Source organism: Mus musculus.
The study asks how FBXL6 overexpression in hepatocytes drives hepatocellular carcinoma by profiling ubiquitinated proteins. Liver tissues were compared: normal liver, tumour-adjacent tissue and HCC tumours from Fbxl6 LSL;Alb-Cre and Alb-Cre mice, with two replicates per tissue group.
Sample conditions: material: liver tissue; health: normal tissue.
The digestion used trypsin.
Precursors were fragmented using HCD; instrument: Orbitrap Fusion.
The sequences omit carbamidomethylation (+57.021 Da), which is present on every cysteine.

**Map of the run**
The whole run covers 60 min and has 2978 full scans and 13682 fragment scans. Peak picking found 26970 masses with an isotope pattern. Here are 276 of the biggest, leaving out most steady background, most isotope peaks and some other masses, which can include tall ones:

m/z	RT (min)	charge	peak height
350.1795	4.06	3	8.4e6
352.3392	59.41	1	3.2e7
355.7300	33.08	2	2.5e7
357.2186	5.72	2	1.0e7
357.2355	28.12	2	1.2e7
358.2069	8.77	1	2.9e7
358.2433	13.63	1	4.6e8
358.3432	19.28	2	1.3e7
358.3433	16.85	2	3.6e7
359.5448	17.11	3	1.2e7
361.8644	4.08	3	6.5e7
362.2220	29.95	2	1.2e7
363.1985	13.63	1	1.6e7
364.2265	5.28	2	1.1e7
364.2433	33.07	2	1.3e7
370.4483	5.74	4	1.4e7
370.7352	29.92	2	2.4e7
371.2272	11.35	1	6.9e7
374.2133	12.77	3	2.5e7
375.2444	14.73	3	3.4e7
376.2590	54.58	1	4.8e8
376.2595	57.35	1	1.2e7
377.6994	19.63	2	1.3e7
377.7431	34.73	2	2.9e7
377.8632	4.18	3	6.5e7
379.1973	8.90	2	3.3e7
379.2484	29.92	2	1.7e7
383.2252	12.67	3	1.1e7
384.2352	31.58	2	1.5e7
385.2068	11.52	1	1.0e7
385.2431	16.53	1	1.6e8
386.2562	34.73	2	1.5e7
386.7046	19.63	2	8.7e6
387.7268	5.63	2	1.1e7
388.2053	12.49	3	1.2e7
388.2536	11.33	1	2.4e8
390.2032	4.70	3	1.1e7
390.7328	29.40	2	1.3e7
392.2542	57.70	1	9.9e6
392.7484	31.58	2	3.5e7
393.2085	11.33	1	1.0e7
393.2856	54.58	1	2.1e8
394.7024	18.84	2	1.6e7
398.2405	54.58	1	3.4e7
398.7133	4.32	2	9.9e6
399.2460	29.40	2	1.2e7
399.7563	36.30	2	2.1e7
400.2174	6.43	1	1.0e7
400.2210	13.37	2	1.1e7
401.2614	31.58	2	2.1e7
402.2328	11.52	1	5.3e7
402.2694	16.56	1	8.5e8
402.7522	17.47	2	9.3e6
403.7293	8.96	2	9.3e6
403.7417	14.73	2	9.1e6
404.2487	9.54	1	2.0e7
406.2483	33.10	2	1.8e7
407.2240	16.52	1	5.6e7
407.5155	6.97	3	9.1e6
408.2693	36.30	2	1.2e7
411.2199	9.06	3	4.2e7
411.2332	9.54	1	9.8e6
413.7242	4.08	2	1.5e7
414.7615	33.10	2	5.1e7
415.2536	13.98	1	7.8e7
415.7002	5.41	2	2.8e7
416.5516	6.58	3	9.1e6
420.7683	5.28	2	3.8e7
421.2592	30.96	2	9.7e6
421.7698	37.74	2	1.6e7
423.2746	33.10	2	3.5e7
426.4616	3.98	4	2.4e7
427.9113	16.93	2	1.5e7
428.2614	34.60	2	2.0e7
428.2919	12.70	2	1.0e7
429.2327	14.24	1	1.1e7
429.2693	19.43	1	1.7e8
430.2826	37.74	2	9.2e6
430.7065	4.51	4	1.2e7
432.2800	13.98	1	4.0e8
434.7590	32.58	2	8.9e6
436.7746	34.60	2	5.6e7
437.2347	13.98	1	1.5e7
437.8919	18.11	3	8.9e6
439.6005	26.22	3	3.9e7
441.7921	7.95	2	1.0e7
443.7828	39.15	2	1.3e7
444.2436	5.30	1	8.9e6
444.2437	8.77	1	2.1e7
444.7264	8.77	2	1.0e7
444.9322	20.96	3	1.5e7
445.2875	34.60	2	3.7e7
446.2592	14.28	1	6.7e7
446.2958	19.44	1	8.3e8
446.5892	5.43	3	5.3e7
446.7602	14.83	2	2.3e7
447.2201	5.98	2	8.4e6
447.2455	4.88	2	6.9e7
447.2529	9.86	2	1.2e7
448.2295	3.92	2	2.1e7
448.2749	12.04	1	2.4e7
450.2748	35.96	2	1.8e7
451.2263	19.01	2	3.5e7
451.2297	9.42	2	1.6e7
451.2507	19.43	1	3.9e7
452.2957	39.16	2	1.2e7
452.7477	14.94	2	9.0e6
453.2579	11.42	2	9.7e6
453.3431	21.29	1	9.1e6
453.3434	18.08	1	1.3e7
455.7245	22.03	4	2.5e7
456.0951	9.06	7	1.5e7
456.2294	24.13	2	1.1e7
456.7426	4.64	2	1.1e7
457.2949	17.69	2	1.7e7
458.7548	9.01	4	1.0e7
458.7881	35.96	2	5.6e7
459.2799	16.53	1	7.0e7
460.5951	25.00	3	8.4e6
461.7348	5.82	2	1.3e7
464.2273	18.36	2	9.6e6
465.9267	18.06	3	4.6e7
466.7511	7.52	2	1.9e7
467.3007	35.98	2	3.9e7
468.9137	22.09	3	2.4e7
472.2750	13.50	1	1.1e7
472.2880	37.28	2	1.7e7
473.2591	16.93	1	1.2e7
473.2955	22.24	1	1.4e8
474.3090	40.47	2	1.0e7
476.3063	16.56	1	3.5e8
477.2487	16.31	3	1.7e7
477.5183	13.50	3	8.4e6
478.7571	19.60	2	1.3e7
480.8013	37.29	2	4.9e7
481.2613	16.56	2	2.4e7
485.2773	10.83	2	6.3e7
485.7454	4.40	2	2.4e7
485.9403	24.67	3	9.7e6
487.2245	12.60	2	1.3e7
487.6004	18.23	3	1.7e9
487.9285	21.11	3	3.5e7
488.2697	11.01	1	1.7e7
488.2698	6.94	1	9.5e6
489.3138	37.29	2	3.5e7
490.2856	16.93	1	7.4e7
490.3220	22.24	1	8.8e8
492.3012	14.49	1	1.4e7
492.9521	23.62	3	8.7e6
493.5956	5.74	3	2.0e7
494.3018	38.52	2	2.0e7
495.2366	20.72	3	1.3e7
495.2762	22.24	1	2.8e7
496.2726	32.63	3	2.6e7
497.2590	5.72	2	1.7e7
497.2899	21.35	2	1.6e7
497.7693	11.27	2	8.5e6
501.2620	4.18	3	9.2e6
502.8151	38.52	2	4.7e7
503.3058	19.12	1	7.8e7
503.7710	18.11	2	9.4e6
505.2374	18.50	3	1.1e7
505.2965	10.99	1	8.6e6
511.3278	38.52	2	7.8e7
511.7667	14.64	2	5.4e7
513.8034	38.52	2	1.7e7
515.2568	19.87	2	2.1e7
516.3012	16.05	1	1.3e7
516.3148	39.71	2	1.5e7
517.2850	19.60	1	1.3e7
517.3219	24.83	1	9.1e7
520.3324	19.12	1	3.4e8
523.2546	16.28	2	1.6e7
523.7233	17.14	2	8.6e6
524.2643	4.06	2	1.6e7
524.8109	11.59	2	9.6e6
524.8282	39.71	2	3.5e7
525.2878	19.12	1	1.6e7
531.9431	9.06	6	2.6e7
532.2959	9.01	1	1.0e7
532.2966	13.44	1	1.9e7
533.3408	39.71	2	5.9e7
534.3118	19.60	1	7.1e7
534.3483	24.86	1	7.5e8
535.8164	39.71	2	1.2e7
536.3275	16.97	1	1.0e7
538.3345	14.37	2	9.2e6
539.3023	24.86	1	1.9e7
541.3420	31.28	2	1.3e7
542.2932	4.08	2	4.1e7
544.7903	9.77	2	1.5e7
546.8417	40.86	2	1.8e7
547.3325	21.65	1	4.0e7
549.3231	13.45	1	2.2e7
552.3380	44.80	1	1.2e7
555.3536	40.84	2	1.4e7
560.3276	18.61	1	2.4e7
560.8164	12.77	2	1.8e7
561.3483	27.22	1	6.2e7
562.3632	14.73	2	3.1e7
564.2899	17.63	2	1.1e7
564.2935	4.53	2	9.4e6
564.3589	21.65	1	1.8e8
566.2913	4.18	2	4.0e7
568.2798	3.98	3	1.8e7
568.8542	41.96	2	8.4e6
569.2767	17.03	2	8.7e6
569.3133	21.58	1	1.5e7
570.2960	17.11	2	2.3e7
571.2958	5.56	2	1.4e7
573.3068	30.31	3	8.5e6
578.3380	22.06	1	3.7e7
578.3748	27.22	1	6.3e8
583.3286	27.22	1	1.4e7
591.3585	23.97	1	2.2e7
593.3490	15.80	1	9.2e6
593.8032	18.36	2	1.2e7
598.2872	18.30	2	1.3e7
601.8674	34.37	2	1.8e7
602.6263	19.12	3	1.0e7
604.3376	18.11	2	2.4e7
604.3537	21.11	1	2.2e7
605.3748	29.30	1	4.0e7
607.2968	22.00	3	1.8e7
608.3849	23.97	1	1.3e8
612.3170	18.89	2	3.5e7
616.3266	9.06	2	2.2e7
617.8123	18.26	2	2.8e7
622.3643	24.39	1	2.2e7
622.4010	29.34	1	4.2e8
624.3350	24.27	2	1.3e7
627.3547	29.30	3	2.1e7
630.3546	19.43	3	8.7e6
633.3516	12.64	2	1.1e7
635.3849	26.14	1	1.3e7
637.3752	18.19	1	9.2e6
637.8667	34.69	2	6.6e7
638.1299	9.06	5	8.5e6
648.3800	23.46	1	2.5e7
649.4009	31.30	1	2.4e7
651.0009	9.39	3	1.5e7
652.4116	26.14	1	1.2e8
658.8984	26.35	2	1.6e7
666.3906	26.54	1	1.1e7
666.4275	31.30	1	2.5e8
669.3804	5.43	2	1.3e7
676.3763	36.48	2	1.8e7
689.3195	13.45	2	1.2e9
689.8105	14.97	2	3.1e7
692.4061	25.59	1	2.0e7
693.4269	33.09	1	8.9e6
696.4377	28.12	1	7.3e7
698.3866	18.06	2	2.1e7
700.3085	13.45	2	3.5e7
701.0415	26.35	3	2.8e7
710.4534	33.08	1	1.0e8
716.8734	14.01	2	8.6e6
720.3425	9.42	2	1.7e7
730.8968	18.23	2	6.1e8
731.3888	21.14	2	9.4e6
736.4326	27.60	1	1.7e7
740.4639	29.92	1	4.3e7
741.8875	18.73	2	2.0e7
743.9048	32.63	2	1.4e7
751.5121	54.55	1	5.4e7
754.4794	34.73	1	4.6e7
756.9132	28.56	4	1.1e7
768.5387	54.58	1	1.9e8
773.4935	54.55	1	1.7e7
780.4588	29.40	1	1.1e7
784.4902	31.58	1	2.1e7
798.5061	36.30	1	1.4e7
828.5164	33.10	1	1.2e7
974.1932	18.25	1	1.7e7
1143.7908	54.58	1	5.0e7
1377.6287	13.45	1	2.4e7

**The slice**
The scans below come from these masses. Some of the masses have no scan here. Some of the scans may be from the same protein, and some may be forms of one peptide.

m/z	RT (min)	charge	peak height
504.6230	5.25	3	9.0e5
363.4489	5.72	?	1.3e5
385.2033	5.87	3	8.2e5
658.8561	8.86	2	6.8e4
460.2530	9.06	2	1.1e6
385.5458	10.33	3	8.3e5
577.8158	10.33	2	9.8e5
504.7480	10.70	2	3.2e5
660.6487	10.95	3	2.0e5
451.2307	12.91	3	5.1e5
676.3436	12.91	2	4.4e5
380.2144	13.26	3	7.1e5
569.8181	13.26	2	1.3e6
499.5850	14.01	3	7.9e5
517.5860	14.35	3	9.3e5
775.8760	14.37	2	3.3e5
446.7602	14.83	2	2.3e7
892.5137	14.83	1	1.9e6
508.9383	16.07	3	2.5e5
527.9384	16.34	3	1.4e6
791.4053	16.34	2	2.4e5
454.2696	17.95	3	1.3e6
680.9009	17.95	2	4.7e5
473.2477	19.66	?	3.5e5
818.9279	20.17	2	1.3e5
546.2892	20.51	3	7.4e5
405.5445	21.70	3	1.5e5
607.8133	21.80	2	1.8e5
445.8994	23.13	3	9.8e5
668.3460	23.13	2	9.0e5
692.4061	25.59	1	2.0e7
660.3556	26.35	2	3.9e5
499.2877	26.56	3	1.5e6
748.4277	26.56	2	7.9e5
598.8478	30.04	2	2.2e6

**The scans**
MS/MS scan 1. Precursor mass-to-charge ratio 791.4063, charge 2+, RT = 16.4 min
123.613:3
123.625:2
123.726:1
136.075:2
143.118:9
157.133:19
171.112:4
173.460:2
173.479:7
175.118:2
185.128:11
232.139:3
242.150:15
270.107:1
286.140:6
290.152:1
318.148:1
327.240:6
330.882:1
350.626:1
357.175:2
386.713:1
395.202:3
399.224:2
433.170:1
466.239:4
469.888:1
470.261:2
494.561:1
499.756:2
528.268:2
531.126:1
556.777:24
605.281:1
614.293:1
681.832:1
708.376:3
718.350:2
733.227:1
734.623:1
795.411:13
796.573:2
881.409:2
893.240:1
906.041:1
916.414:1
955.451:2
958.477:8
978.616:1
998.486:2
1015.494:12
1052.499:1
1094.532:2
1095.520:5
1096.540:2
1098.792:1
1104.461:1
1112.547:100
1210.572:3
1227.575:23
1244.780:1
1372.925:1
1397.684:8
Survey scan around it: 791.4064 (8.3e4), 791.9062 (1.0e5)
Explained peaks: 136.075 -> Imm-Y; 143.118 -> int. IG-CO; 157.133 -> a2; 171.112 -> int. IG; 175.118 -> y1; 185.128 -> b2; 232.139 -> y2; 242.150 -> b3; 270.107 -> int. DPG; 286.140 -> int. GID; 395.202 -> y3; 399.224 -> int. IGID; 433.170 -> int. DPGY; 466.239 -> y4; 470.261 -> b5; 556.777 -> y9(2+); 605.281 -> y10-H2O(2+); 614.293 -> y10(2+); 708.376 -> y5; 718.350 -> int. PGYSK(gg)A; 795.411 -> y6; 958.477 -> y7; 1015.494 -> y8; 1094.532 -> y9-H2O; 1095.520 -> y9-NH3; 1112.547 -> y9; 1227.575 -> y10; 1397.684 -> y12
First choice: AIGIDPGYSK(gg)AYGR (confidence 0.99)

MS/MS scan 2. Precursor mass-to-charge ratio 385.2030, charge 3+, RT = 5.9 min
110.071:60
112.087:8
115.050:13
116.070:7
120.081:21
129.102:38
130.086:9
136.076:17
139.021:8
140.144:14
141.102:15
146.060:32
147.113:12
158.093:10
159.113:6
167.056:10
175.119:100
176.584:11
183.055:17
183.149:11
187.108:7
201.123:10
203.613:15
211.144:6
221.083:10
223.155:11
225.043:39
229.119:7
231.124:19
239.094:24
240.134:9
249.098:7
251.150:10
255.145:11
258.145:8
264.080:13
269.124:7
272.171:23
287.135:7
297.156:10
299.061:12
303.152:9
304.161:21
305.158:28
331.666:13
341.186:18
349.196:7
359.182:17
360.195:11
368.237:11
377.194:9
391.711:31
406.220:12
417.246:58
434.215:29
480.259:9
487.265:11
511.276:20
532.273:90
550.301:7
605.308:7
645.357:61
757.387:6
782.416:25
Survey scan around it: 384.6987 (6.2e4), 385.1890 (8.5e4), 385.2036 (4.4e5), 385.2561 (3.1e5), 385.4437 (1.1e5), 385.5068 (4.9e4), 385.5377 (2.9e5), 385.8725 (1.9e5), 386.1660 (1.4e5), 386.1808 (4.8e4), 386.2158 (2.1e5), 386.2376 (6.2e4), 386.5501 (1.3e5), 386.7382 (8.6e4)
Explained peaks: 110.071 -> Imm-H; 112.087 -> Imm-R-NH3; 158.093 -> y1-NH3; 175.119 -> y1; 201.123 -> int. LD-CO; 223.155 -> int. HL-CO; 229.119 -> int. LD; 251.150 -> int. HL; 287.135 -> y2-NH3; 303.152 -> b4-NH3(2+); 304.161 -> y2; 391.711 -> y6(2+); 417.246 -> y3; 532.273 -> y4; 605.308 -> b4-NH3; 645.357 -> y5; 782.416 -> y6
First choice: EK(gg)HLDLER (confidence 0.99)

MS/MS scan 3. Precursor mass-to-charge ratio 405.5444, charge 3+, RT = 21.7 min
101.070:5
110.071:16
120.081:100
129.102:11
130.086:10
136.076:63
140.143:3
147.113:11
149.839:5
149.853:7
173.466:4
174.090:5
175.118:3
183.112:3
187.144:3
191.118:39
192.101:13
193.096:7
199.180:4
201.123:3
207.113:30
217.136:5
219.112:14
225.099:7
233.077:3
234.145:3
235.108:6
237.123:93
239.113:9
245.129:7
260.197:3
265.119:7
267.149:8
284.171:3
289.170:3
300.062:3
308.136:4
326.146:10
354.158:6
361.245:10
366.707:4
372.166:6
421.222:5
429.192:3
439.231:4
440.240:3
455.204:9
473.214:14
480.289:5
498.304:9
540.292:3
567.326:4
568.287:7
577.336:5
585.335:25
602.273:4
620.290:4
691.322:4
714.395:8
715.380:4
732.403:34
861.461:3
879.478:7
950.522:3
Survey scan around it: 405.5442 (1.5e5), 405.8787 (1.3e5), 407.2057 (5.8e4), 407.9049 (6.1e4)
Explained peaks: 110.071 -> Imm-H; 120.081 -> Imm-F; 129.102 -> y1-H2O; 130.086 -> y1-NH3; 136.076 -> Imm-Y; 147.113 -> y1; 191.118 -> int. AF-CO; 207.113 -> int. YA-CO; 219.112 -> int. AF; 225.099 -> int. SH; 235.108 -> int. YA; 237.123 -> a2; 239.113 -> int. HT; 260.197 -> y2; 265.119 -> b2; 284.171 -> y5-H2O(2+); 308.136 -> int. SHT-H2O; 326.146 -> int. SHT; 354.158 -> int. FSH-H2O; 361.245 -> y3; 366.707 -> y6(2+); 372.166 -> int. FSH; 439.231 -> int. SHTI; 440.240 -> y7(2+); 473.214 -> int. FSHT; 480.289 -> y4-H2O; 498.304 -> y4; 567.326 -> y5-H2O; 585.335 -> y5; 714.395 -> y6-H2O; 715.380 -> y6-NH3; 732.403 -> y6; 861.461 -> y7-H2O; 879.478 -> y7; 950.522 -> y8
First choice: TYAFFSHTIK (confidence 0.99)

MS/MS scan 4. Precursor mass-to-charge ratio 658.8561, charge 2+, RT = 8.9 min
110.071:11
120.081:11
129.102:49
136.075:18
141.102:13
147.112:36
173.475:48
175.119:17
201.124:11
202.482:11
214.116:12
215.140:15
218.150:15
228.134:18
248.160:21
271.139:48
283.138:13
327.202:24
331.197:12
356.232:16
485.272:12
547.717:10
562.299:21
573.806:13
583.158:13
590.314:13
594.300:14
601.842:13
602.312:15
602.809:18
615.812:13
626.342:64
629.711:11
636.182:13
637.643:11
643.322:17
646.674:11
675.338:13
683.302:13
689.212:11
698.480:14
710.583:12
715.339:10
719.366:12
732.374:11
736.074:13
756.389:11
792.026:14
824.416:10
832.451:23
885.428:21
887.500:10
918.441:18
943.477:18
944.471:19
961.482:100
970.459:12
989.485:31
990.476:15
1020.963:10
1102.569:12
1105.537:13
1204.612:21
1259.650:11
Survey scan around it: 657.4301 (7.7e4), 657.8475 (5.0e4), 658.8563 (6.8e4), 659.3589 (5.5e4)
Explained peaks: 129.102 -> y1-H2O; 147.112 -> y1; 248.160 -> y2; 356.232 -> b2; 485.272 -> b3; 590.314 -> y5; 602.312 -> y9(2+); 602.809 -> y9(2+) M+1; 719.366 -> y6; 824.416 -> b6-NH3; 832.451 -> y7; 943.477 -> y8-H2O; 944.471 -> y8-NH3; 961.482 -> y8
First choice: IK(gg)ELENEVTK (confidence 0.99)

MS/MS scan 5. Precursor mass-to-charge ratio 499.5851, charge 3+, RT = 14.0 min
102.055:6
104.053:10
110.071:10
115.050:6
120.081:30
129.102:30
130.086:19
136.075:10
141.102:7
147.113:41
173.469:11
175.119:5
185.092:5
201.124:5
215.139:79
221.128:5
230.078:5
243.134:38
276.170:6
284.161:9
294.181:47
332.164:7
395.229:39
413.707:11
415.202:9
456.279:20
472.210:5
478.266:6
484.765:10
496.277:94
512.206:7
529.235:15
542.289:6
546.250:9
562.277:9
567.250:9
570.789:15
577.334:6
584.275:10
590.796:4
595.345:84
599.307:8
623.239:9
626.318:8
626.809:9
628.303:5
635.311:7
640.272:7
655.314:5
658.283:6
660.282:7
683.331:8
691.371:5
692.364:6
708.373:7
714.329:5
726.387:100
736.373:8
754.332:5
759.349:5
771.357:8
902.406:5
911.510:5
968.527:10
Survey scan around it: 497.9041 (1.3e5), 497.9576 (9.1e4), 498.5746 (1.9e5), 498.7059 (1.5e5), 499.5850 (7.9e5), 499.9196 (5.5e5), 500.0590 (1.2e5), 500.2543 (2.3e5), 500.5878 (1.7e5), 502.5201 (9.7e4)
Explained peaks: 102.055 -> Imm-E; 104.053 -> Imm-M; 120.081 -> Imm-F; 129.102 -> y1-H2O; 130.086 -> y1-NH3; 147.113 -> y1; 201.124 -> int. VT; 215.139 -> a2; 230.078 -> int. DN; 243.134 -> b2; 276.170 -> y2-H2O; 294.181 -> y2; 332.164 -> int. MVT; 395.229 -> y3; 478.266 -> y4-H2O; 484.765 -> y7(2+); 496.277 -> y4; 529.235 -> int. GDNK(gg); 577.334 -> y5-H2O; 595.345 -> y5; 683.331 -> y11-H2O(2+); 708.373 -> y6-H2O; 726.387 -> y6; 754.332 -> b6-NH3; 771.357 -> b6; 902.406 -> b7; 968.527 -> y7
First choice: LEGDNK(gg)MVTTFK (confidence 0.99)

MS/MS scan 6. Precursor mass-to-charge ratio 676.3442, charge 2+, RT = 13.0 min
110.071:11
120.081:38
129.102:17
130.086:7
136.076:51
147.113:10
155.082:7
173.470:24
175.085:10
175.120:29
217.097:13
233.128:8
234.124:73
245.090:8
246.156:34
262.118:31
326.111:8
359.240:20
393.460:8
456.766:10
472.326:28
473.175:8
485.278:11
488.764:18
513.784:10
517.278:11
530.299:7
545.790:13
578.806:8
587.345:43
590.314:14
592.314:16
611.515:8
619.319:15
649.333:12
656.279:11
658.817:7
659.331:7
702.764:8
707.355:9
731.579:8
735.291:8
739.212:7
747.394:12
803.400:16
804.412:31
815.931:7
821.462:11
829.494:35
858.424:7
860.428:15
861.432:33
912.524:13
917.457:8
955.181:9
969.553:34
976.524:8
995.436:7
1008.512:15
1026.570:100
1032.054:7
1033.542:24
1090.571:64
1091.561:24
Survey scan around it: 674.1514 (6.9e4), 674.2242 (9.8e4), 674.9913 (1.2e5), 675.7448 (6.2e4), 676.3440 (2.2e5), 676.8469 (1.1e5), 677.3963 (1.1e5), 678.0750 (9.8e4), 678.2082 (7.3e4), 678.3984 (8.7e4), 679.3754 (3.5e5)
Explained peaks: 120.081 -> Imm-F; 175.120 -> y1; 234.124 -> a2; 245.090 -> b2-NH3; 246.156 -> y2; 262.118 -> b2; 359.240 -> y3; 456.766 -> y7-CH4SO(2+); 472.326 -> y4; 485.278 -> y8-CH4SO(2+); 488.764 -> y7(2+); 513.784 -> y9-CH4SO(2+); 517.278 -> y8(2+); 545.790 -> y9(2+); 587.345 -> y5; 619.319 -> y10(2+); 829.494 -> y6; 912.524 -> y7-CH4SO; 969.553 -> y8-CH4SO; 976.524 -> y7; 1026.570 -> y9-CH4SO; 1033.542 -> y8; 1090.571 -> y9
First choice: NFGGM(ox)K(gg)DLIAR (confidence 0.99)

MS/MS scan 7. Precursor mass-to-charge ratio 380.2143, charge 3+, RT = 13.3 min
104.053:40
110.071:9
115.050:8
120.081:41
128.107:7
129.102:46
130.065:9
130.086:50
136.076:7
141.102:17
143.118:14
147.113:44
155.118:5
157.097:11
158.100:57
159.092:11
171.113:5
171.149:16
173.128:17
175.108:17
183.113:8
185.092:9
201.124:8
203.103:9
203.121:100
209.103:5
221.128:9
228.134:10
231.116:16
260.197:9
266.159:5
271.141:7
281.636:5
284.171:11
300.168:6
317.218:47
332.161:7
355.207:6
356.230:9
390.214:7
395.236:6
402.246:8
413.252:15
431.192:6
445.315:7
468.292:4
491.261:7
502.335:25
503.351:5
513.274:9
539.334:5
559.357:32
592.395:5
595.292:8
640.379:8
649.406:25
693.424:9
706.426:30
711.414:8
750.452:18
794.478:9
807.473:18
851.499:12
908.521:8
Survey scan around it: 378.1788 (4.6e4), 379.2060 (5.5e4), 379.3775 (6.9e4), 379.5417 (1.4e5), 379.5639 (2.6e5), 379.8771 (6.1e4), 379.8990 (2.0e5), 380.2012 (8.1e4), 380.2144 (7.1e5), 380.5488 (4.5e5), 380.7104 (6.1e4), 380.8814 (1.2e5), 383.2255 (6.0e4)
Explained peaks: 104.053 -> Imm-M; 120.081 -> Imm-F; 129.102 -> y1-H2O; 130.086 -> y1-NH3; 143.118 -> int. GI-CO; 147.113 -> y1; 171.113 -> int. GI; 173.128 -> int. VT-CO; 175.108 -> int. TT-CO; 183.113 -> int. VT-H2O; 185.092 -> int. TT-H2O; 201.124 -> int. VT; 203.103 -> int. TT; 203.121 -> a2; 231.116 -> b2; 260.197 -> y2; 300.168 -> int. K(gg)G; 317.218 -> y3; 332.161 -> b3; 390.214 -> int. FK(gg); 395.236 -> y6-H2O(2+); 413.252 -> int. K(gg)GI; 491.261 -> int. TFK(gg); 559.357 -> y4; 706.426 -> y5; 807.473 -> y6; 908.521 -> y7
First choice: MVTTFK(gg)GIK (confidence 0.99)

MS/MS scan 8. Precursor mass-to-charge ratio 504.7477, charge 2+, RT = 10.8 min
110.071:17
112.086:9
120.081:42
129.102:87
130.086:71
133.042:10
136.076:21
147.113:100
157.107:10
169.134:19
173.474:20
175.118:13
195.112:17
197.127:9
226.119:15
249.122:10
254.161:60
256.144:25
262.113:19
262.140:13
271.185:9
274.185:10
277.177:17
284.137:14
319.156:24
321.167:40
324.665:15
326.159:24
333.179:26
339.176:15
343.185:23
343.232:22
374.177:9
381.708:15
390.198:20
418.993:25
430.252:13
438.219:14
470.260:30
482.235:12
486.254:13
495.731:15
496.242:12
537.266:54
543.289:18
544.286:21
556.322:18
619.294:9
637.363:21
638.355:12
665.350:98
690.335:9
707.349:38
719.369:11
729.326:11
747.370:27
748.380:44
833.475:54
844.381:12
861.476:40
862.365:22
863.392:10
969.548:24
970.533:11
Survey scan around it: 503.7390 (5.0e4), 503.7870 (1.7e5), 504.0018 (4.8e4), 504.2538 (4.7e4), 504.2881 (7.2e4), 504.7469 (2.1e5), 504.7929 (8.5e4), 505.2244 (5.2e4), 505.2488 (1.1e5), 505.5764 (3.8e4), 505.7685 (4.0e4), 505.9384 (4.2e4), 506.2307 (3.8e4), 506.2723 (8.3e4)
Explained peaks: no ion series assigned
First choice: no peptide assigned

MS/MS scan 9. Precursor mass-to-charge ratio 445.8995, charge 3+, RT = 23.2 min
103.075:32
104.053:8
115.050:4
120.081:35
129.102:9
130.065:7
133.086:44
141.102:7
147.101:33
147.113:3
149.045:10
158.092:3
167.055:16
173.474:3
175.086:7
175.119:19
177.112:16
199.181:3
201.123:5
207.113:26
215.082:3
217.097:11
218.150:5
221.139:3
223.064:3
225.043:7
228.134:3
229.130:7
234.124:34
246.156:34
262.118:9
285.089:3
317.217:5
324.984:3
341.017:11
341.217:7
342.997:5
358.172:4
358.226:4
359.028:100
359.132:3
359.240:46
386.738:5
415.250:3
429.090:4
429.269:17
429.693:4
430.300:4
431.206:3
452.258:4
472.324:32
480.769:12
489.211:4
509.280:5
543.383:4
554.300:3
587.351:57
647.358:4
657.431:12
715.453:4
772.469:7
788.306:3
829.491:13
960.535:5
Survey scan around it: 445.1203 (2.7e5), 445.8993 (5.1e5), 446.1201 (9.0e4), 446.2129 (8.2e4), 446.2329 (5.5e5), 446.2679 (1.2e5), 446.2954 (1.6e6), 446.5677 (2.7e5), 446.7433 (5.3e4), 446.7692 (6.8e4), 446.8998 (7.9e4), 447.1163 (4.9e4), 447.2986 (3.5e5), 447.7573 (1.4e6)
Against scan 6, the neutral mass is about 16.00 Da lighter. Shared peaks include that scan's b2, y1, y2, y3, y4, y5 and y6. Moved by the same mass, divided by the ion's charge: that scan's y7 to 960.535, y7(2+) to 480.769, y8(2+) to 509.280.
Explained peaks: 104.053 -> Imm-M; 115.050 -> int. GG; 120.081 -> Imm-F; 158.092 -> y1-NH3; 175.119 -> y1; 229.130 -> y2-NH3; 234.124 -> a2; 246.156 -> y2; 262.118 -> b2; 358.172 -> int. K(gg)D; 359.132 -> b4-NH3; 359.240 -> y3; 415.250 -> y6(2+); 431.206 -> int. GMK(gg); 472.324 -> y4; 480.769 -> y7(2+); 489.211 -> int. MK(gg)D; 509.280 -> y8(2+); 587.351 -> y5; 829.491 -> y6; 960.535 -> y7
First choice: NFGGMK(gg)DLIAR (confidence 0.99)

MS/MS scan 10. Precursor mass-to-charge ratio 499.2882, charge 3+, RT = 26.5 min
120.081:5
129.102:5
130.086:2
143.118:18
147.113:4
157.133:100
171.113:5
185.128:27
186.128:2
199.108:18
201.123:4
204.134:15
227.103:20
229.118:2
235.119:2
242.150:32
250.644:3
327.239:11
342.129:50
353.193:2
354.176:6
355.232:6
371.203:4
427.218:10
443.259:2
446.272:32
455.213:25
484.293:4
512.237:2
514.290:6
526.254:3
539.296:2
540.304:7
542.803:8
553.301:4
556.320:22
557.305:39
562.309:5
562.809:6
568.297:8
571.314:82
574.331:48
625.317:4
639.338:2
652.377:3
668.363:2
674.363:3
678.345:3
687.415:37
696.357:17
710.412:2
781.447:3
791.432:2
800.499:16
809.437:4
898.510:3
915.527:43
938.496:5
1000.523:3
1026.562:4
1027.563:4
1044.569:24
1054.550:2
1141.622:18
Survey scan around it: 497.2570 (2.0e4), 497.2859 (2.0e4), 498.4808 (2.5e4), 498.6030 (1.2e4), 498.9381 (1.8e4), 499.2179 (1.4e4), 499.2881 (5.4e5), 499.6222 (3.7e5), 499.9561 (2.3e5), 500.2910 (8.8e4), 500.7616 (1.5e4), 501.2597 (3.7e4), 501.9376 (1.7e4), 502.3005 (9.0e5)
Explained peaks: 129.102 -> y1-H2O; 130.086 -> y1-NH3; 143.118 -> int. IG-CO; 147.113 -> y1; 157.133 -> a2; 171.113 -> int. IG; 185.128 -> b2; 199.108 -> int. PE-CO; 201.123 -> int. DL-CO; 204.134 -> y2; 227.103 -> int. PE; 229.118 -> int. DL; 242.150 -> b3; 327.239 -> a4; 342.129 -> int. PED; 355.232 -> b4; 371.203 -> int. QK(gg); 446.272 -> y3; 455.213 -> int. LPED; 556.320 -> y4-H2O; 557.305 -> y4-NH3; 562.309 -> y9-H2O(2+); 562.809 -> y9-H2O(2+) M+1; 568.297 -> int. PEDLI; 571.314 -> y9(2+); 574.331 -> y4; 668.363 -> a7; 678.345 -> b7-H2O; 687.415 -> y5; 696.357 -> b7; 781.447 -> a8; 791.432 -> b8-H2O; 800.499 -> y6; 809.437 -> b8; 915.527 -> y7; 1026.562 -> y8-H2O; 1027.563 -> y8-H2O M+1; 1044.569 -> y8; 1141.622 -> y9
First choice: AIGLPEDLIQK(gg)GK (confidence 0.99)

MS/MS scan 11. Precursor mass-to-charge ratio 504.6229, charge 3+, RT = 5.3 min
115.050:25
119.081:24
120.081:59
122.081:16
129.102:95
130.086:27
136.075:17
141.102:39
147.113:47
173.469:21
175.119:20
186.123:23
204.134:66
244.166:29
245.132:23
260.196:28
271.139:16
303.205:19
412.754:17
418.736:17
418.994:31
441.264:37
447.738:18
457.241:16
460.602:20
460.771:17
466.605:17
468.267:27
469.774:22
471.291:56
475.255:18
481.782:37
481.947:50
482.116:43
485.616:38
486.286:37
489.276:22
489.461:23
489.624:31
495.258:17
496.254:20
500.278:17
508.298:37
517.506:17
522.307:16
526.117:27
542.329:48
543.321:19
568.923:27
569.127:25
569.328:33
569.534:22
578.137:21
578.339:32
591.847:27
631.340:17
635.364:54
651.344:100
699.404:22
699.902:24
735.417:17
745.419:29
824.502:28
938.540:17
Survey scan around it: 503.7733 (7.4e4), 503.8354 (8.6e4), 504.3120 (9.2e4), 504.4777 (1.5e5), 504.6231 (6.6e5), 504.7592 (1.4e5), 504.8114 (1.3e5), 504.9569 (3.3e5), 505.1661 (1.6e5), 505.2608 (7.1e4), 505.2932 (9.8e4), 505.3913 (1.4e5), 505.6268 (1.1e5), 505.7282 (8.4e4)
Explained peaks: 129.102 -> y1-H2O; 130.086 -> y1-NH3; 147.113 -> y1; 186.123 -> y2-H2O; 204.134 -> y2; 303.205 -> y3; 441.264 -> y8(2+); 457.241 -> b5-H2O; 469.774 -> y9(2+); 471.291 -> y5; 475.255 -> b5; 542.329 -> y6; 631.340 -> b7; 938.540 -> y9
First choice: KSSATVGPK(gg)APAVGK (confidence 0.98)

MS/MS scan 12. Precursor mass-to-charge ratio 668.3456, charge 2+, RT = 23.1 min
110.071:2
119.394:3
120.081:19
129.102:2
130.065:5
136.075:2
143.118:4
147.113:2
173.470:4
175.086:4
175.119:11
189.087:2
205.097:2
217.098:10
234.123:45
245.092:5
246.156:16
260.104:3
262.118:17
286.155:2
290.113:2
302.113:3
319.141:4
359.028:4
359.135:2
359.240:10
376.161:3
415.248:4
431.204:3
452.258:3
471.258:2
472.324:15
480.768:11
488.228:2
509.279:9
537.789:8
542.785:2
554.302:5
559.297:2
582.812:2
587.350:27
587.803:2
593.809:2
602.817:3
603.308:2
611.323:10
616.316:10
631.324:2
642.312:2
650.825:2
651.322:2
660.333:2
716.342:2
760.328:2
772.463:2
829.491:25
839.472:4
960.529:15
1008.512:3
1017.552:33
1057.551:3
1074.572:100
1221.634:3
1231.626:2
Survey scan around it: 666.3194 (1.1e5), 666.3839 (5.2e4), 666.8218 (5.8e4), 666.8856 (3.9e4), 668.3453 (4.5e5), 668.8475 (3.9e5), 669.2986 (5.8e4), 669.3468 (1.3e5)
The same neutral mass as scan 9, at another charge and at about the same time. The peaks in common include that scan's y3, y4, y5, y6, y6(2+), y7, y7(2+) and y8(2+).
Explained peaks: 120.081 -> Imm-F; 175.119 -> y1; 205.097 -> int. FG; 234.123 -> a2; 245.092 -> b2-NH3; 246.156 -> y2; 262.118 -> b2; 302.113 -> b3-NH3; 319.141 -> b3; 359.135 -> b4-NH3; 359.240 -> y3; 376.161 -> b4; 415.248 -> y6(2+); 431.204 -> int. GMK(gg); 471.258 -> int. K(gg)DL; 472.324 -> y4; 480.768 -> y7(2+); 488.228 -> int. GGMK(gg); 509.279 -> y8(2+); 537.789 -> y9(2+); 587.350 -> y5; 611.323 -> y10(2+); 829.491 -> y6; 960.529 -> y7; 1017.552 -> y8; 1057.551 -> y9-NH3; 1074.572 -> y9; 1221.634 -> y10
First choice: NFGGMK(gg)DLIAR (confidence 0.99)

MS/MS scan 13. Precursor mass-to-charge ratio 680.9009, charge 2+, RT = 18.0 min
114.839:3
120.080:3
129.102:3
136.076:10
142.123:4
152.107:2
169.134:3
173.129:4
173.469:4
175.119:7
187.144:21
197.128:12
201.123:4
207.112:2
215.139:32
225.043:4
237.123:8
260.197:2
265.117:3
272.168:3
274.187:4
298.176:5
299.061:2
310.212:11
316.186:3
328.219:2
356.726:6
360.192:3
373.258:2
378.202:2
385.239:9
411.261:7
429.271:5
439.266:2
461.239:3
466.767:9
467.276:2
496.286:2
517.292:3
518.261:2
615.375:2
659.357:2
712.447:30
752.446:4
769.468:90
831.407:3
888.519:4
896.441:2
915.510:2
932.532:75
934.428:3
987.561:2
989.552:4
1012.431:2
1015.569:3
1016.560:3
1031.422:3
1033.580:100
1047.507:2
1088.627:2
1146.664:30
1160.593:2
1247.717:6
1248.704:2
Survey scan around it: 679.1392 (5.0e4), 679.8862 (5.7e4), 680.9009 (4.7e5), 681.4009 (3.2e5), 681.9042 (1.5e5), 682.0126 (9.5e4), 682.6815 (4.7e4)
Explained peaks: 136.076 -> Imm-Y; 175.119 -> y1; 187.144 -> a2; 197.128 -> b2-H2O; 215.139 -> b2; 237.123 -> int. TY-CO; 265.117 -> int. TY; 274.187 -> y2; 298.176 -> int. TIT-H2O; 310.212 -> b3-H2O; 316.186 -> int. TIT; 328.219 -> b3; 356.726 -> y5(2+); 360.192 -> int. ITY-H2O; 373.258 -> y3; 378.202 -> int. ITY; 385.239 -> y6(2+); 411.261 -> b4-H2O; 429.271 -> b4; 439.266 -> int. PK(gg)V; 466.767 -> y7(2+); 496.286 -> int. GPK(gg)V; 517.292 -> y8(2+); 712.447 -> y5; 752.446 -> y6-NH3; 769.468 -> y6; 915.510 -> y7-NH3; 932.532 -> y7; 1015.569 -> y8-H2O; 1016.560 -> y8-NH3; 1033.580 -> y8; 1146.664 -> y9; 1247.717 -> y10
First choice: LTITYGPK(gg)VVR (confidence 0.99)

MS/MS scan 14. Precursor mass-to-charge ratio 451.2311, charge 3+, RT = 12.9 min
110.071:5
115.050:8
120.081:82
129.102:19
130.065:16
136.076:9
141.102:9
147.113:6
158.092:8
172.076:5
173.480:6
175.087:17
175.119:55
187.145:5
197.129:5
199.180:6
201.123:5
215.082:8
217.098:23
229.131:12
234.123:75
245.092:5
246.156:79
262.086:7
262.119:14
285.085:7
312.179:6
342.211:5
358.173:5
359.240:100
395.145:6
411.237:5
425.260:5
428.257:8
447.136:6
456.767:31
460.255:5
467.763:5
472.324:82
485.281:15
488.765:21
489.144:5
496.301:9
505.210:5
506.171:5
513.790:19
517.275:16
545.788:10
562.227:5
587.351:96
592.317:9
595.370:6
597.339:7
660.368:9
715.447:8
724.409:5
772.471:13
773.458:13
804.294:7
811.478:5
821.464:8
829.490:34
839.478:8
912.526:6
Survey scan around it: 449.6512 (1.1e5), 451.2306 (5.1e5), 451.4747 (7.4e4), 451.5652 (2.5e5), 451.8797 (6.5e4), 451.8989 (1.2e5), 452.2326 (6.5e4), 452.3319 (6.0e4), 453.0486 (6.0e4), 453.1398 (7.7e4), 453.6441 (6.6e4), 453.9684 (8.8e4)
Same neutral mass as scan 6, at another charge and at about the same time. Recurring here: that scan's y2, y3, y4, y5, y6, y7(2+), y8(2+) and y9(2+).
Explained peaks: 115.050 -> int. GG; 120.081 -> Imm-F; 158.092 -> y1-NH3; 175.119 -> y1; 229.131 -> y2-NH3; 234.123 -> a2; 245.092 -> b2-NH3; 246.156 -> y2; 262.086 -> int. GGM(ox); 262.119 -> b2; 342.211 -> y3-NH3; 358.173 -> int. K(gg)D; 359.240 -> y3; 456.767 -> y7-CH4SO(2+); 472.324 -> y4; 485.281 -> y8-CH4SO(2+); 488.765 -> y7(2+); 505.210 -> int. M(ox)K(gg)D; 506.171 -> b5-NH3; 513.790 -> y9-CH4SO(2+); 517.275 -> y8(2+); 545.788 -> y9(2+); 562.227 -> int. GM(ox)K(gg)D; 587.351 -> y5; 811.478 -> y6-H2O; 829.490 -> y6; 912.526 -> y7-CH4SO
First choice: NFGGM(ox)K(gg)DLIAR (confidence 0.99)

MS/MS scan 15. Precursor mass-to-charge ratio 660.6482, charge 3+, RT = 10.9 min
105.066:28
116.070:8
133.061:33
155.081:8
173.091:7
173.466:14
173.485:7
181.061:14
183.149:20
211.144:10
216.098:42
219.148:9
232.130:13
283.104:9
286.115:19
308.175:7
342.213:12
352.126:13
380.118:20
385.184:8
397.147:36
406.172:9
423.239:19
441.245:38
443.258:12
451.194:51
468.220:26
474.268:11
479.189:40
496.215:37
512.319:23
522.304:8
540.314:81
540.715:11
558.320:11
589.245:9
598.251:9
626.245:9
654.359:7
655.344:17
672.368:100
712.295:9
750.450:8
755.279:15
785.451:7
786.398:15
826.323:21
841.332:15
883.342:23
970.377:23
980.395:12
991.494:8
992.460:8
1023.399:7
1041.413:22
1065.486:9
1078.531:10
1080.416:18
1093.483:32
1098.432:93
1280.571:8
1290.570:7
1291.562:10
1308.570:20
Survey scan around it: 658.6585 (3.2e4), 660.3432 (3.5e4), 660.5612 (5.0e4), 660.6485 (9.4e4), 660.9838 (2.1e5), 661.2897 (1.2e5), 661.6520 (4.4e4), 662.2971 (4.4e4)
Explained peaks: 133.061 -> y1; 216.098 -> b2; 232.130 -> y2; 441.245 -> int. PTK(gg); 443.258 -> int. TK(gg)V; 474.268 -> y3; 540.314 -> int. PTK(gg)V; 540.715 -> b10-H2O(2+); 589.245 -> b11-H2O(2+); 598.251 -> b11(2+); 654.359 -> y5-H2O; 655.344 -> y5-NH3; 672.368 -> y5; 712.295 -> b6; 750.450 -> int. PLPTK(gg)V; 785.451 -> y6; 841.332 -> b7; 970.377 -> b8; 1023.399 -> b9-H2O; 1041.413 -> b9; 1080.416 -> b10-H2O; 1098.432 -> b10; 1280.571 -> a12; 1290.570 -> b12-H2O; 1291.562 -> b12-H2O M+1; 1308.570 -> b12
First choice: SQTEEHEEAGPLPTK(gg)VN (confidence 0.99)

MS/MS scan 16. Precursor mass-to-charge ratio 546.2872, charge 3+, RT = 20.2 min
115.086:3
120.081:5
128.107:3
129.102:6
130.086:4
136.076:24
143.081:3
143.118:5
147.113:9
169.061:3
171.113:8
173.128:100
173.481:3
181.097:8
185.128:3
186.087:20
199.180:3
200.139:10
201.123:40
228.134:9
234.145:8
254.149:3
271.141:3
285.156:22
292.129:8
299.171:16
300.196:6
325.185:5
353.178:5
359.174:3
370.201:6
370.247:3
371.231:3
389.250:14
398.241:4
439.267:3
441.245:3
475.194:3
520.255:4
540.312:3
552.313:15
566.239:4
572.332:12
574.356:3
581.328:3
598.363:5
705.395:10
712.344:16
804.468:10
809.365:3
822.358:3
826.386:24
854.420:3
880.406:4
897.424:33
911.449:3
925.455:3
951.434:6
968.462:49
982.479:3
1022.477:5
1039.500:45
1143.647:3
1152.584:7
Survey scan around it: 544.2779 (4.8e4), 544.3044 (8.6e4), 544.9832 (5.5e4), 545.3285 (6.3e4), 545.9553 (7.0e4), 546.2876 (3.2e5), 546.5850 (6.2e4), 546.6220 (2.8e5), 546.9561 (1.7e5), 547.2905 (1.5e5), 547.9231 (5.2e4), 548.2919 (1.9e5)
Explained peaks: 115.086 -> int. AA-CO; 129.102 -> y1-H2O; 130.086 -> y1-NH3; 136.076 -> Imm-Y; 143.081 -> int. AA; 143.118 -> int. VA-CO; 147.113 -> y1; 171.113 -> int. VA; 173.128 -> a2; 185.128 -> int. LA; 186.087 -> int. AN; 200.139 -> int. NL-CO; 201.123 -> b2; 228.134 -> int. NL; 285.156 -> int. VAN; 299.171 -> int. ANL; 371.231 -> b4; 389.250 -> y2; 398.241 -> int. LVAN; 520.255 -> y8(2+); 552.313 -> y3; 566.239 -> int. CYK(gg); 581.328 -> b6-NH3; 712.344 -> y4; 809.365 -> y5-NH3; 826.386 -> y5; 880.406 -> y6-NH3; 897.424 -> y6; 951.434 -> y7-NH3; 968.462 -> y7; 1022.477 -> y8-NH3; 1039.500 -> y8; 1152.584 -> y9
First choice: SLVANLAAANCYK(gg)K (confidence 0.99)

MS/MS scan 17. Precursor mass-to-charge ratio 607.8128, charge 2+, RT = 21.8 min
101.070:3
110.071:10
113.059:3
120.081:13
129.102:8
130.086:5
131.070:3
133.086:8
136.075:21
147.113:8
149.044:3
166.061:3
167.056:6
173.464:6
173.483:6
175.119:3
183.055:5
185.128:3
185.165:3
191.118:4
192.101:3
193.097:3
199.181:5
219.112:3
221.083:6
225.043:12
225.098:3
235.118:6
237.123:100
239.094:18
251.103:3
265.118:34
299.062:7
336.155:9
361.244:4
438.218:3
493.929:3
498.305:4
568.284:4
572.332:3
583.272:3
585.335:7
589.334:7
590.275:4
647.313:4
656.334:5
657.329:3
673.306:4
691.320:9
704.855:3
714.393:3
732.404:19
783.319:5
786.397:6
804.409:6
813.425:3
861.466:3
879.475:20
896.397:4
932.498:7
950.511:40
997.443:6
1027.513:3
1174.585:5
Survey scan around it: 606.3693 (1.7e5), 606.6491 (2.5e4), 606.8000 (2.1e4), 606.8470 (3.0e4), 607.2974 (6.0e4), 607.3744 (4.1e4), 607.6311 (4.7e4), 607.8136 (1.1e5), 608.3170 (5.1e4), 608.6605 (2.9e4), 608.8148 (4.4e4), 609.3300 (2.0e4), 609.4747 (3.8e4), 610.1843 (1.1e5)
Same neutral mass as scan 3, at another charge and at about the same time. Shared peaks include scan 3's b2, y1, y3, y4, y5, y6, y7 and y8.
Explained peaks: 110.071 -> Imm-H; 120.081 -> Imm-F; 129.102 -> y1-H2O; 130.086 -> y1-NH3; 136.075 -> Imm-Y; 147.113 -> y1; 191.118 -> int. AF-CO; 219.112 -> int. AF; 225.098 -> int. SH; 237.123 -> a2; 265.118 -> b2; 336.155 -> b3; 361.244 -> y3; 498.305 -> y4; 585.335 -> y5; 714.393 -> y6-H2O; 732.404 -> y6; 861.466 -> y7-H2O; 879.475 -> y7; 932.498 -> y8-H2O; 950.511 -> y8
First choice: TYAFFSHTIK (confidence 0.99)
Probable second peptide in the scan: TYFPHFDVSHGSAQVK/3 at m/z 607.30, with 589.334 -> y6; 813.425 -> y8; 1027.513 -> y10; 1174.585 -> y11

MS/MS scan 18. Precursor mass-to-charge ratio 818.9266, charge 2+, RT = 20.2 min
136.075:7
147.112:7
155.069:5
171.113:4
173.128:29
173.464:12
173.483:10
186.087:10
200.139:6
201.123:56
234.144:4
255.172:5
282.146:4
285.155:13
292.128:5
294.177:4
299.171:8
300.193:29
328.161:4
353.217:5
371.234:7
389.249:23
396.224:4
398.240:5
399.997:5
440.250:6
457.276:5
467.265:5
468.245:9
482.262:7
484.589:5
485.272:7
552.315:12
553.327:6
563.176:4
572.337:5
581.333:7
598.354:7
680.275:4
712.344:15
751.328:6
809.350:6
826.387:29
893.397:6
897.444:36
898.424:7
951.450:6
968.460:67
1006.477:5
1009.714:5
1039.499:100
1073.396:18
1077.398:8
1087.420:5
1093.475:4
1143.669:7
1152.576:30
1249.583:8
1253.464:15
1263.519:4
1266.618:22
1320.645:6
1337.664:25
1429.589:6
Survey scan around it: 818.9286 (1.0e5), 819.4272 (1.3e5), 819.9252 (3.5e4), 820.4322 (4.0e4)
Same neutral mass as scan 16, at another charge and at about the same time. The peaks in common include scan 16's y1, y2, y3, y4, y5, y7, y8 and y9.
Explained peaks: 136.075 -> Imm-Y; 147.112 -> y1; 171.113 -> int. VA; 173.128 -> a2; 186.087 -> int. AN; 201.123 -> b2; 285.155 -> int. VAN; 299.171 -> int. ANL; 300.193 -> b3; 328.161 -> int. AAAN; 353.217 -> b4-H2O; 371.234 -> b4; 389.249 -> y2; 398.240 -> int. LVAN; 457.276 -> a5; 467.265 -> b5-H2O; 468.245 -> b5-NH3; 485.272 -> b5; 552.315 -> y3; 581.333 -> b6-NH3; 598.354 -> b6; 712.344 -> y4; 809.350 -> y5-NH3; 826.387 -> y5; 951.450 -> y7-NH3; 968.460 -> y7; 1039.499 -> y8; 1152.576 -> y9; 1249.583 -> y10-NH3; 1266.618 -> y10; 1320.645 -> y11-NH3; 1337.664 -> y11
First choice: SLVANLAAANCYK(gg)K (confidence 0.99)

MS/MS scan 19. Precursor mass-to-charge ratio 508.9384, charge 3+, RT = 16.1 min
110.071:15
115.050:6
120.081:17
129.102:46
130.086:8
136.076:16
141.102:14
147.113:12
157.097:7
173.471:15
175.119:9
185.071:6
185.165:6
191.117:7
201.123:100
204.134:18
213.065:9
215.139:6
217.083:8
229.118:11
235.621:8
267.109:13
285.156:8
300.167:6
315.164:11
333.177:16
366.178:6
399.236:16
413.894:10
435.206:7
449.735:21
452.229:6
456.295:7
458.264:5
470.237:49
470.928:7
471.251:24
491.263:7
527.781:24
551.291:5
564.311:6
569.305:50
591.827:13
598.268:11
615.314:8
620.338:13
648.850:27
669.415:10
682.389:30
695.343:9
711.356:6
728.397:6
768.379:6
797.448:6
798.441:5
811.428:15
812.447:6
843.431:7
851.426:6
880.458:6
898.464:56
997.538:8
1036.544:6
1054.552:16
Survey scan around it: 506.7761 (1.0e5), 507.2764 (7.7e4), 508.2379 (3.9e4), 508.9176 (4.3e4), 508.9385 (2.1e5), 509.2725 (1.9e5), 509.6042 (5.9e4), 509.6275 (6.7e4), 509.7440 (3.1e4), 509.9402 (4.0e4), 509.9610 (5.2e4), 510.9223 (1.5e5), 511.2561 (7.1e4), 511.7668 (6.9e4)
Explained peaks: 110.071 -> Imm-H; 129.102 -> y1-H2O; 130.086 -> y1-NH3; 147.113 -> y1; 157.097 -> int. GV; 201.123 -> a2; 204.134 -> y2; 217.083 -> int. SE; 229.118 -> b2; 235.621 -> y4(2+); 267.109 -> int. HE; 285.156 -> y5(2+); 300.167 -> int. K(gg)G; 315.164 -> y3-H2O; 333.177 -> y3; 366.178 -> int. VHE; 399.236 -> int. K(gg)GV; 449.735 -> y8(2+); 452.229 -> y4-H2O; 470.237 -> y4; 471.251 -> b3; 527.781 -> y10(2+); 551.291 -> y5-H2O; 569.305 -> y5; 648.850 -> y11(2+); 682.389 -> y6; 811.428 -> y7; 880.458 -> y8-H2O; 898.464 -> y8; 997.538 -> y9; 1036.544 -> y10-H2O; 1054.552 -> y10
First choice: DIK(gg)GVSEIVHEGK (confidence 0.99)

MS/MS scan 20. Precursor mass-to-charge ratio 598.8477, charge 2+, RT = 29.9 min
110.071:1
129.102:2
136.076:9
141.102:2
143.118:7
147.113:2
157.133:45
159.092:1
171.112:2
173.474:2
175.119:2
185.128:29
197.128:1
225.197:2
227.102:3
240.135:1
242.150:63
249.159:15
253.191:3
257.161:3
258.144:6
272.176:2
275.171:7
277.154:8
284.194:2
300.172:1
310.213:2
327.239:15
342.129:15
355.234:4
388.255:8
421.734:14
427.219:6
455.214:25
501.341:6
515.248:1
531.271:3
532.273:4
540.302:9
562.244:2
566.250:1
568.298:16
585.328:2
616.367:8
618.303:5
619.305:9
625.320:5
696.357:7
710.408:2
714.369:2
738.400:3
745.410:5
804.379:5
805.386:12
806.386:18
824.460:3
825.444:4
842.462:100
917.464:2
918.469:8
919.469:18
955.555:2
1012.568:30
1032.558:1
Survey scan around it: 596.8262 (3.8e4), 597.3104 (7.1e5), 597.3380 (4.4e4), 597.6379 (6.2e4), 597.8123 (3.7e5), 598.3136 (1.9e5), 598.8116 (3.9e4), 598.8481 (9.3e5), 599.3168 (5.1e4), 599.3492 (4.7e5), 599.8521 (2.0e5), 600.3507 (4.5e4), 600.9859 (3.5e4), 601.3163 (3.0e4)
Against scan 10, this peptide measures about 299.16 Da lighter. Shared peaks include that scan's b2, b3, b4, b7 and y1. Shifted by that mass: scan 10's y4 to 275.171 (y2 here), y5 to 388.255 (y3 here), y6 to 501.341 (y4 here), y7 to 616.367 (y5 here), y8 to 745.410 (y6 here).
Explained peaks: 129.102 -> y1-H2O; 143.118 -> int. IG-CO; 147.113 -> y1; 157.133 -> a2; 171.112 -> int. IG; 185.128 -> b2; 227.102 -> int. PE; 242.150 -> b3; 257.161 -> y2-H2O; 258.144 -> y2-NH3; 275.171 -> y2; 284.194 -> int. IGL; 300.172 -> y5-NH3(2+); 327.239 -> a4; 342.129 -> int. PED; 355.234 -> b4; 388.255 -> y3; 421.734 -> y7(2+); 455.214 -> int. LPED; 501.341 -> y4; 568.298 -> int. PEDLI; 616.367 -> y5; 696.357 -> b7; 745.410 -> y6; 842.462 -> y7; 955.555 -> y8; 1012.568 -> y9
First choice: AIGLPEDLIQK (confidence 0.99)
Probable second peptide in the scan: YIIWSPVCR/2 at m/z 597.31, with 175.119 -> y1; 277.154 -> b2; 531.271 -> y4; 618.303 -> y5; 804.379 -> y6; 917.464 -> y7

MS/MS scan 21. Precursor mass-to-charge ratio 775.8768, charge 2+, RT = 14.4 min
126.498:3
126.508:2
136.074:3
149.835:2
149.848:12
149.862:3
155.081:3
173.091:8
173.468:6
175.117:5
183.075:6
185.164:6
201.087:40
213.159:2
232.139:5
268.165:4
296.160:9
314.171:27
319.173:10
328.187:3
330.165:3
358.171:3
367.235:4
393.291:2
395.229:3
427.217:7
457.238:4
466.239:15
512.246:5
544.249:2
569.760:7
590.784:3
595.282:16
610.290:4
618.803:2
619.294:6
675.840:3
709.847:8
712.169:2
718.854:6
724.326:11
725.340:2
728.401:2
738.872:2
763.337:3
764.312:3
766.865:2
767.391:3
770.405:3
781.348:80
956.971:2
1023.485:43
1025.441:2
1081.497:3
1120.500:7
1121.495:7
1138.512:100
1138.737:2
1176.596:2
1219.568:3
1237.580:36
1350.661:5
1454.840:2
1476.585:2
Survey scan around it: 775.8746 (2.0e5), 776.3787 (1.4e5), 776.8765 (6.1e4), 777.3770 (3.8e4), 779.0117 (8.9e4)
Explained peaks: 173.091 -> a2; 175.117 -> y1; 183.075 -> b2-H2O; 185.164 -> int. LV-CO; 201.087 -> b2; 213.159 -> int. LV; 232.139 -> y2; 296.160 -> b3-H2O; 314.171 -> b3; 319.173 -> y3; 328.187 -> int. LVD; 358.171 -> int. DK(gg); 395.229 -> b4-H2O; 457.238 -> int. VDK(gg); 466.239 -> y4; 512.246 -> y8(2+); 569.760 -> y9(2+); 595.282 -> y5; 610.290 -> y10-H2O(2+); 619.294 -> y10(2+); 675.840 -> y11(2+); 724.326 -> y6; 763.337 -> y7-H2O; 766.865 -> precursor-H2O(2+); 770.405 -> b6; 781.348 -> y7; 1023.485 -> y8; 1120.500 -> y9-H2O; 1121.495 -> y9-NH3; 1138.512 -> y9; 1219.568 -> y10-H2O; 1237.580 -> y10; 1350.661 -> y11
First choice: EALVDK(gg)GEEFSGR (confidence 0.99)

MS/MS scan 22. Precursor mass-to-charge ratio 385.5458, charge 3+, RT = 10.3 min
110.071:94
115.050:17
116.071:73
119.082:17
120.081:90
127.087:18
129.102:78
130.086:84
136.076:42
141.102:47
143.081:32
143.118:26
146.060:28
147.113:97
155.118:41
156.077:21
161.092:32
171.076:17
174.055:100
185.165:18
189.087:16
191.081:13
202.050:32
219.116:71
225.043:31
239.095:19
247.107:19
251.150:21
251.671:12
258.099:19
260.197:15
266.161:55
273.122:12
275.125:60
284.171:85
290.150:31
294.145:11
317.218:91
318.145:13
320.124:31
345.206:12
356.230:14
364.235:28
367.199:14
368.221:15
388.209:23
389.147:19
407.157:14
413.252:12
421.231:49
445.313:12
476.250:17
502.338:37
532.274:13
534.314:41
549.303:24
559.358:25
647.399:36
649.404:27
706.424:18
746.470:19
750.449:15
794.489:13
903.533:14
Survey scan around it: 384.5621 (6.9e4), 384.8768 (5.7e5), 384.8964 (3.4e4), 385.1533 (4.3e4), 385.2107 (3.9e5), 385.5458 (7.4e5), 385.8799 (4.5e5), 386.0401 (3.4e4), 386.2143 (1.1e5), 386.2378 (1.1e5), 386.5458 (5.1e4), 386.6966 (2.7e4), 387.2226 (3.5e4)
Against scan 7, the neutral mass is about 15.99 Da heavier. Recurring here: that scan's y1, y2, y3, y4 and y5.
Explained peaks: 120.081 -> Imm-F; 129.102 -> y1-H2O; 130.086 -> y1-NH3; 147.113 -> y1; 219.116 -> a2; 260.197 -> y2; 317.218 -> y3; 345.206 -> y5-NH3(2+); 413.252 -> int. K(gg)GI; 532.274 -> b5-CH4SO; 559.358 -> y4; 706.424 -> y5
First choice: M(ox)VTTFK(gg)GIK (confidence 0.99)

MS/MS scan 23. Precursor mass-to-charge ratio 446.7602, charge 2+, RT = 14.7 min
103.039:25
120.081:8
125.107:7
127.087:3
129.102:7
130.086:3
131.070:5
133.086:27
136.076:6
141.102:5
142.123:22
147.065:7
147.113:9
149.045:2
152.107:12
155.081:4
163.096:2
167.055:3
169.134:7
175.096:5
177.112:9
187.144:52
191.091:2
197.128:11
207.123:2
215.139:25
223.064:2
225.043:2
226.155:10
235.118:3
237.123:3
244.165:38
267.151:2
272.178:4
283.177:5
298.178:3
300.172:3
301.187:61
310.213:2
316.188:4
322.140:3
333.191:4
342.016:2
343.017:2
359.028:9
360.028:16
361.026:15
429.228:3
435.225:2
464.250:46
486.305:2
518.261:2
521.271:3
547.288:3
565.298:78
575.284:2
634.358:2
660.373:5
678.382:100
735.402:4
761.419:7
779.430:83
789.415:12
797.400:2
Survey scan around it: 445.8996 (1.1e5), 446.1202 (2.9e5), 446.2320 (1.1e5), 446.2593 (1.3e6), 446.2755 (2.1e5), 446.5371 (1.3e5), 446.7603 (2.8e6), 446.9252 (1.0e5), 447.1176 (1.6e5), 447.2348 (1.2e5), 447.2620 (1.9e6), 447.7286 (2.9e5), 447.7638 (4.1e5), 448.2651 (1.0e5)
Against scan 13, this peptide measures about 468.28 Da lighter. Recurring here: that scan's b2. Moved by the same mass: that scan's y5 to 244.165 (y2 here), y6 to 301.187 (y3 here), y7 to 464.250 (y4 here), y8 to 565.298 (y5 here), y9 to 678.382 (y6 here).
Explained peaks: 127.087 -> int. GP-CO; 129.102 -> y1-H2O; 130.086 -> y1-NH3; 136.076 -> Imm-Y; 147.113 -> y1; 155.081 -> int. GP; 187.144 -> a2; 197.128 -> b2-H2O; 215.139 -> b2; 226.155 -> y2-H2O; 244.165 -> y2; 283.177 -> y3-H2O; 298.178 -> int. TIT-H2O; 301.187 -> y3; 310.213 -> b3-H2O; 316.188 -> int. TIT; 322.140 -> int. TYG; 435.225 -> int. ITYG; 464.250 -> y4; 547.288 -> y5-H2O; 565.298 -> y5; 660.373 -> y6-H2O; 678.382 -> y6; 761.419 -> y7-H2O; 779.430 -> y7
First choice: LTITYGPK (confidence 0.99)

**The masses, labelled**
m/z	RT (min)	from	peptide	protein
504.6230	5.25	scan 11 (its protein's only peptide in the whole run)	KSSATVGPK(gg)APAVGK	H2ax (rests on one peptide)
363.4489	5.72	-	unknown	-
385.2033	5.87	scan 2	EK(gg)HLDLER	Adk
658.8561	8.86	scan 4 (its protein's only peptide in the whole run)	IK(gg)ELENEVTK	Bst2 (rests on one peptide)
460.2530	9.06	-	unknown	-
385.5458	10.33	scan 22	M(ox)VTTFK(gg)GIK	Fabp1
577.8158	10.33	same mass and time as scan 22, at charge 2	M(ox)VTTFK(gg)GIK	Fabp1
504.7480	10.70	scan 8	unknown	-
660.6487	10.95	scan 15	SQTEEHEEAGPLPTK(gg)VN	Tmem59
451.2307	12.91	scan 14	NFGGM(ox)K(gg)DLIAR	Cyp2f2
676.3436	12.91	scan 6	NFGGM(ox)K(gg)DLIAR	Cyp2f2
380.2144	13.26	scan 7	MVTTFK(gg)GIK	Fabp1
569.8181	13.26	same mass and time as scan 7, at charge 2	MVTTFK(gg)GIK	Fabp1
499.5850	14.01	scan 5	LEGDNK(gg)MVTTFK	Fabp1
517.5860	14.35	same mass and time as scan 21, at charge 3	EALVDK(gg)GEEFSGR	Cyp2f2
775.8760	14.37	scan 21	EALVDK(gg)GEEFSGR	Cyp2f2
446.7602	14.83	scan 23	LTITYGPK	Fabp1
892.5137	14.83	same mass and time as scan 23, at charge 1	LTITYGPK	Fabp1
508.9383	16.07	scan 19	DIK(gg)GVSEIVHEGK	Fabp1
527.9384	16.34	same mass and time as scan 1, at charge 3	AIGIDPGYSK(gg)AYGR	Sgta
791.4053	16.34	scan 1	AIGIDPGYSK(gg)AYGR	Sgta
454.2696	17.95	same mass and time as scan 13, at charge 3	LTITYGPK(gg)VVR	Fabp1
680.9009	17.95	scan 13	LTITYGPK(gg)VVR	Fabp1
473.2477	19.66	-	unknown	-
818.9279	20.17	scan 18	SLVANLAAANCYK(gg)K	Adk
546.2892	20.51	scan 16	SLVANLAAANCYK(gg)K	Adk
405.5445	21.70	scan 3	TYAFFSHTIK	Aass
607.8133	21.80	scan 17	TYAFFSHTIK	Aass
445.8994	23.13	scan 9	NFGGMK(gg)DLIAR	Cyp2f2
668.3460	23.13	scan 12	NFGGMK(gg)DLIAR	Cyp2f2
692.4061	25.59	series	likely a PEG-type polymer or detergent, in a series 44.026 Da apart in neutral mass	-
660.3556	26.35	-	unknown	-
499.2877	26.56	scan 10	AIGLPEDLIQK(gg)GK	Fabp1
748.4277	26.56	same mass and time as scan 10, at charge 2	AIGLPEDLIQK(gg)GK	Fabp1
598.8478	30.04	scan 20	AIGLPEDLIQK	Fabp1

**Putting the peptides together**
- Scans 2, 16 and 18: 2 peptides of Adenosine kinase (Adk, P55264). These scans cover residues 149-170 of its 361 residues.
- Scans 5, 7, 10, 13, 19, 20, 22 and 23: 7 peptides of Fatty acid-binding protein, liver (Fabp1, P12710). These scans cover residues 21-46, 50-60 and 85-99 of its 127 residues.
- Scans 6, 9, 12, 14 and 21: 2 peptides of Cytochrome P450 2F2 (Cyp2f2, P33267). These scans cover residues 86-98 and 237-247 of its 491 residues.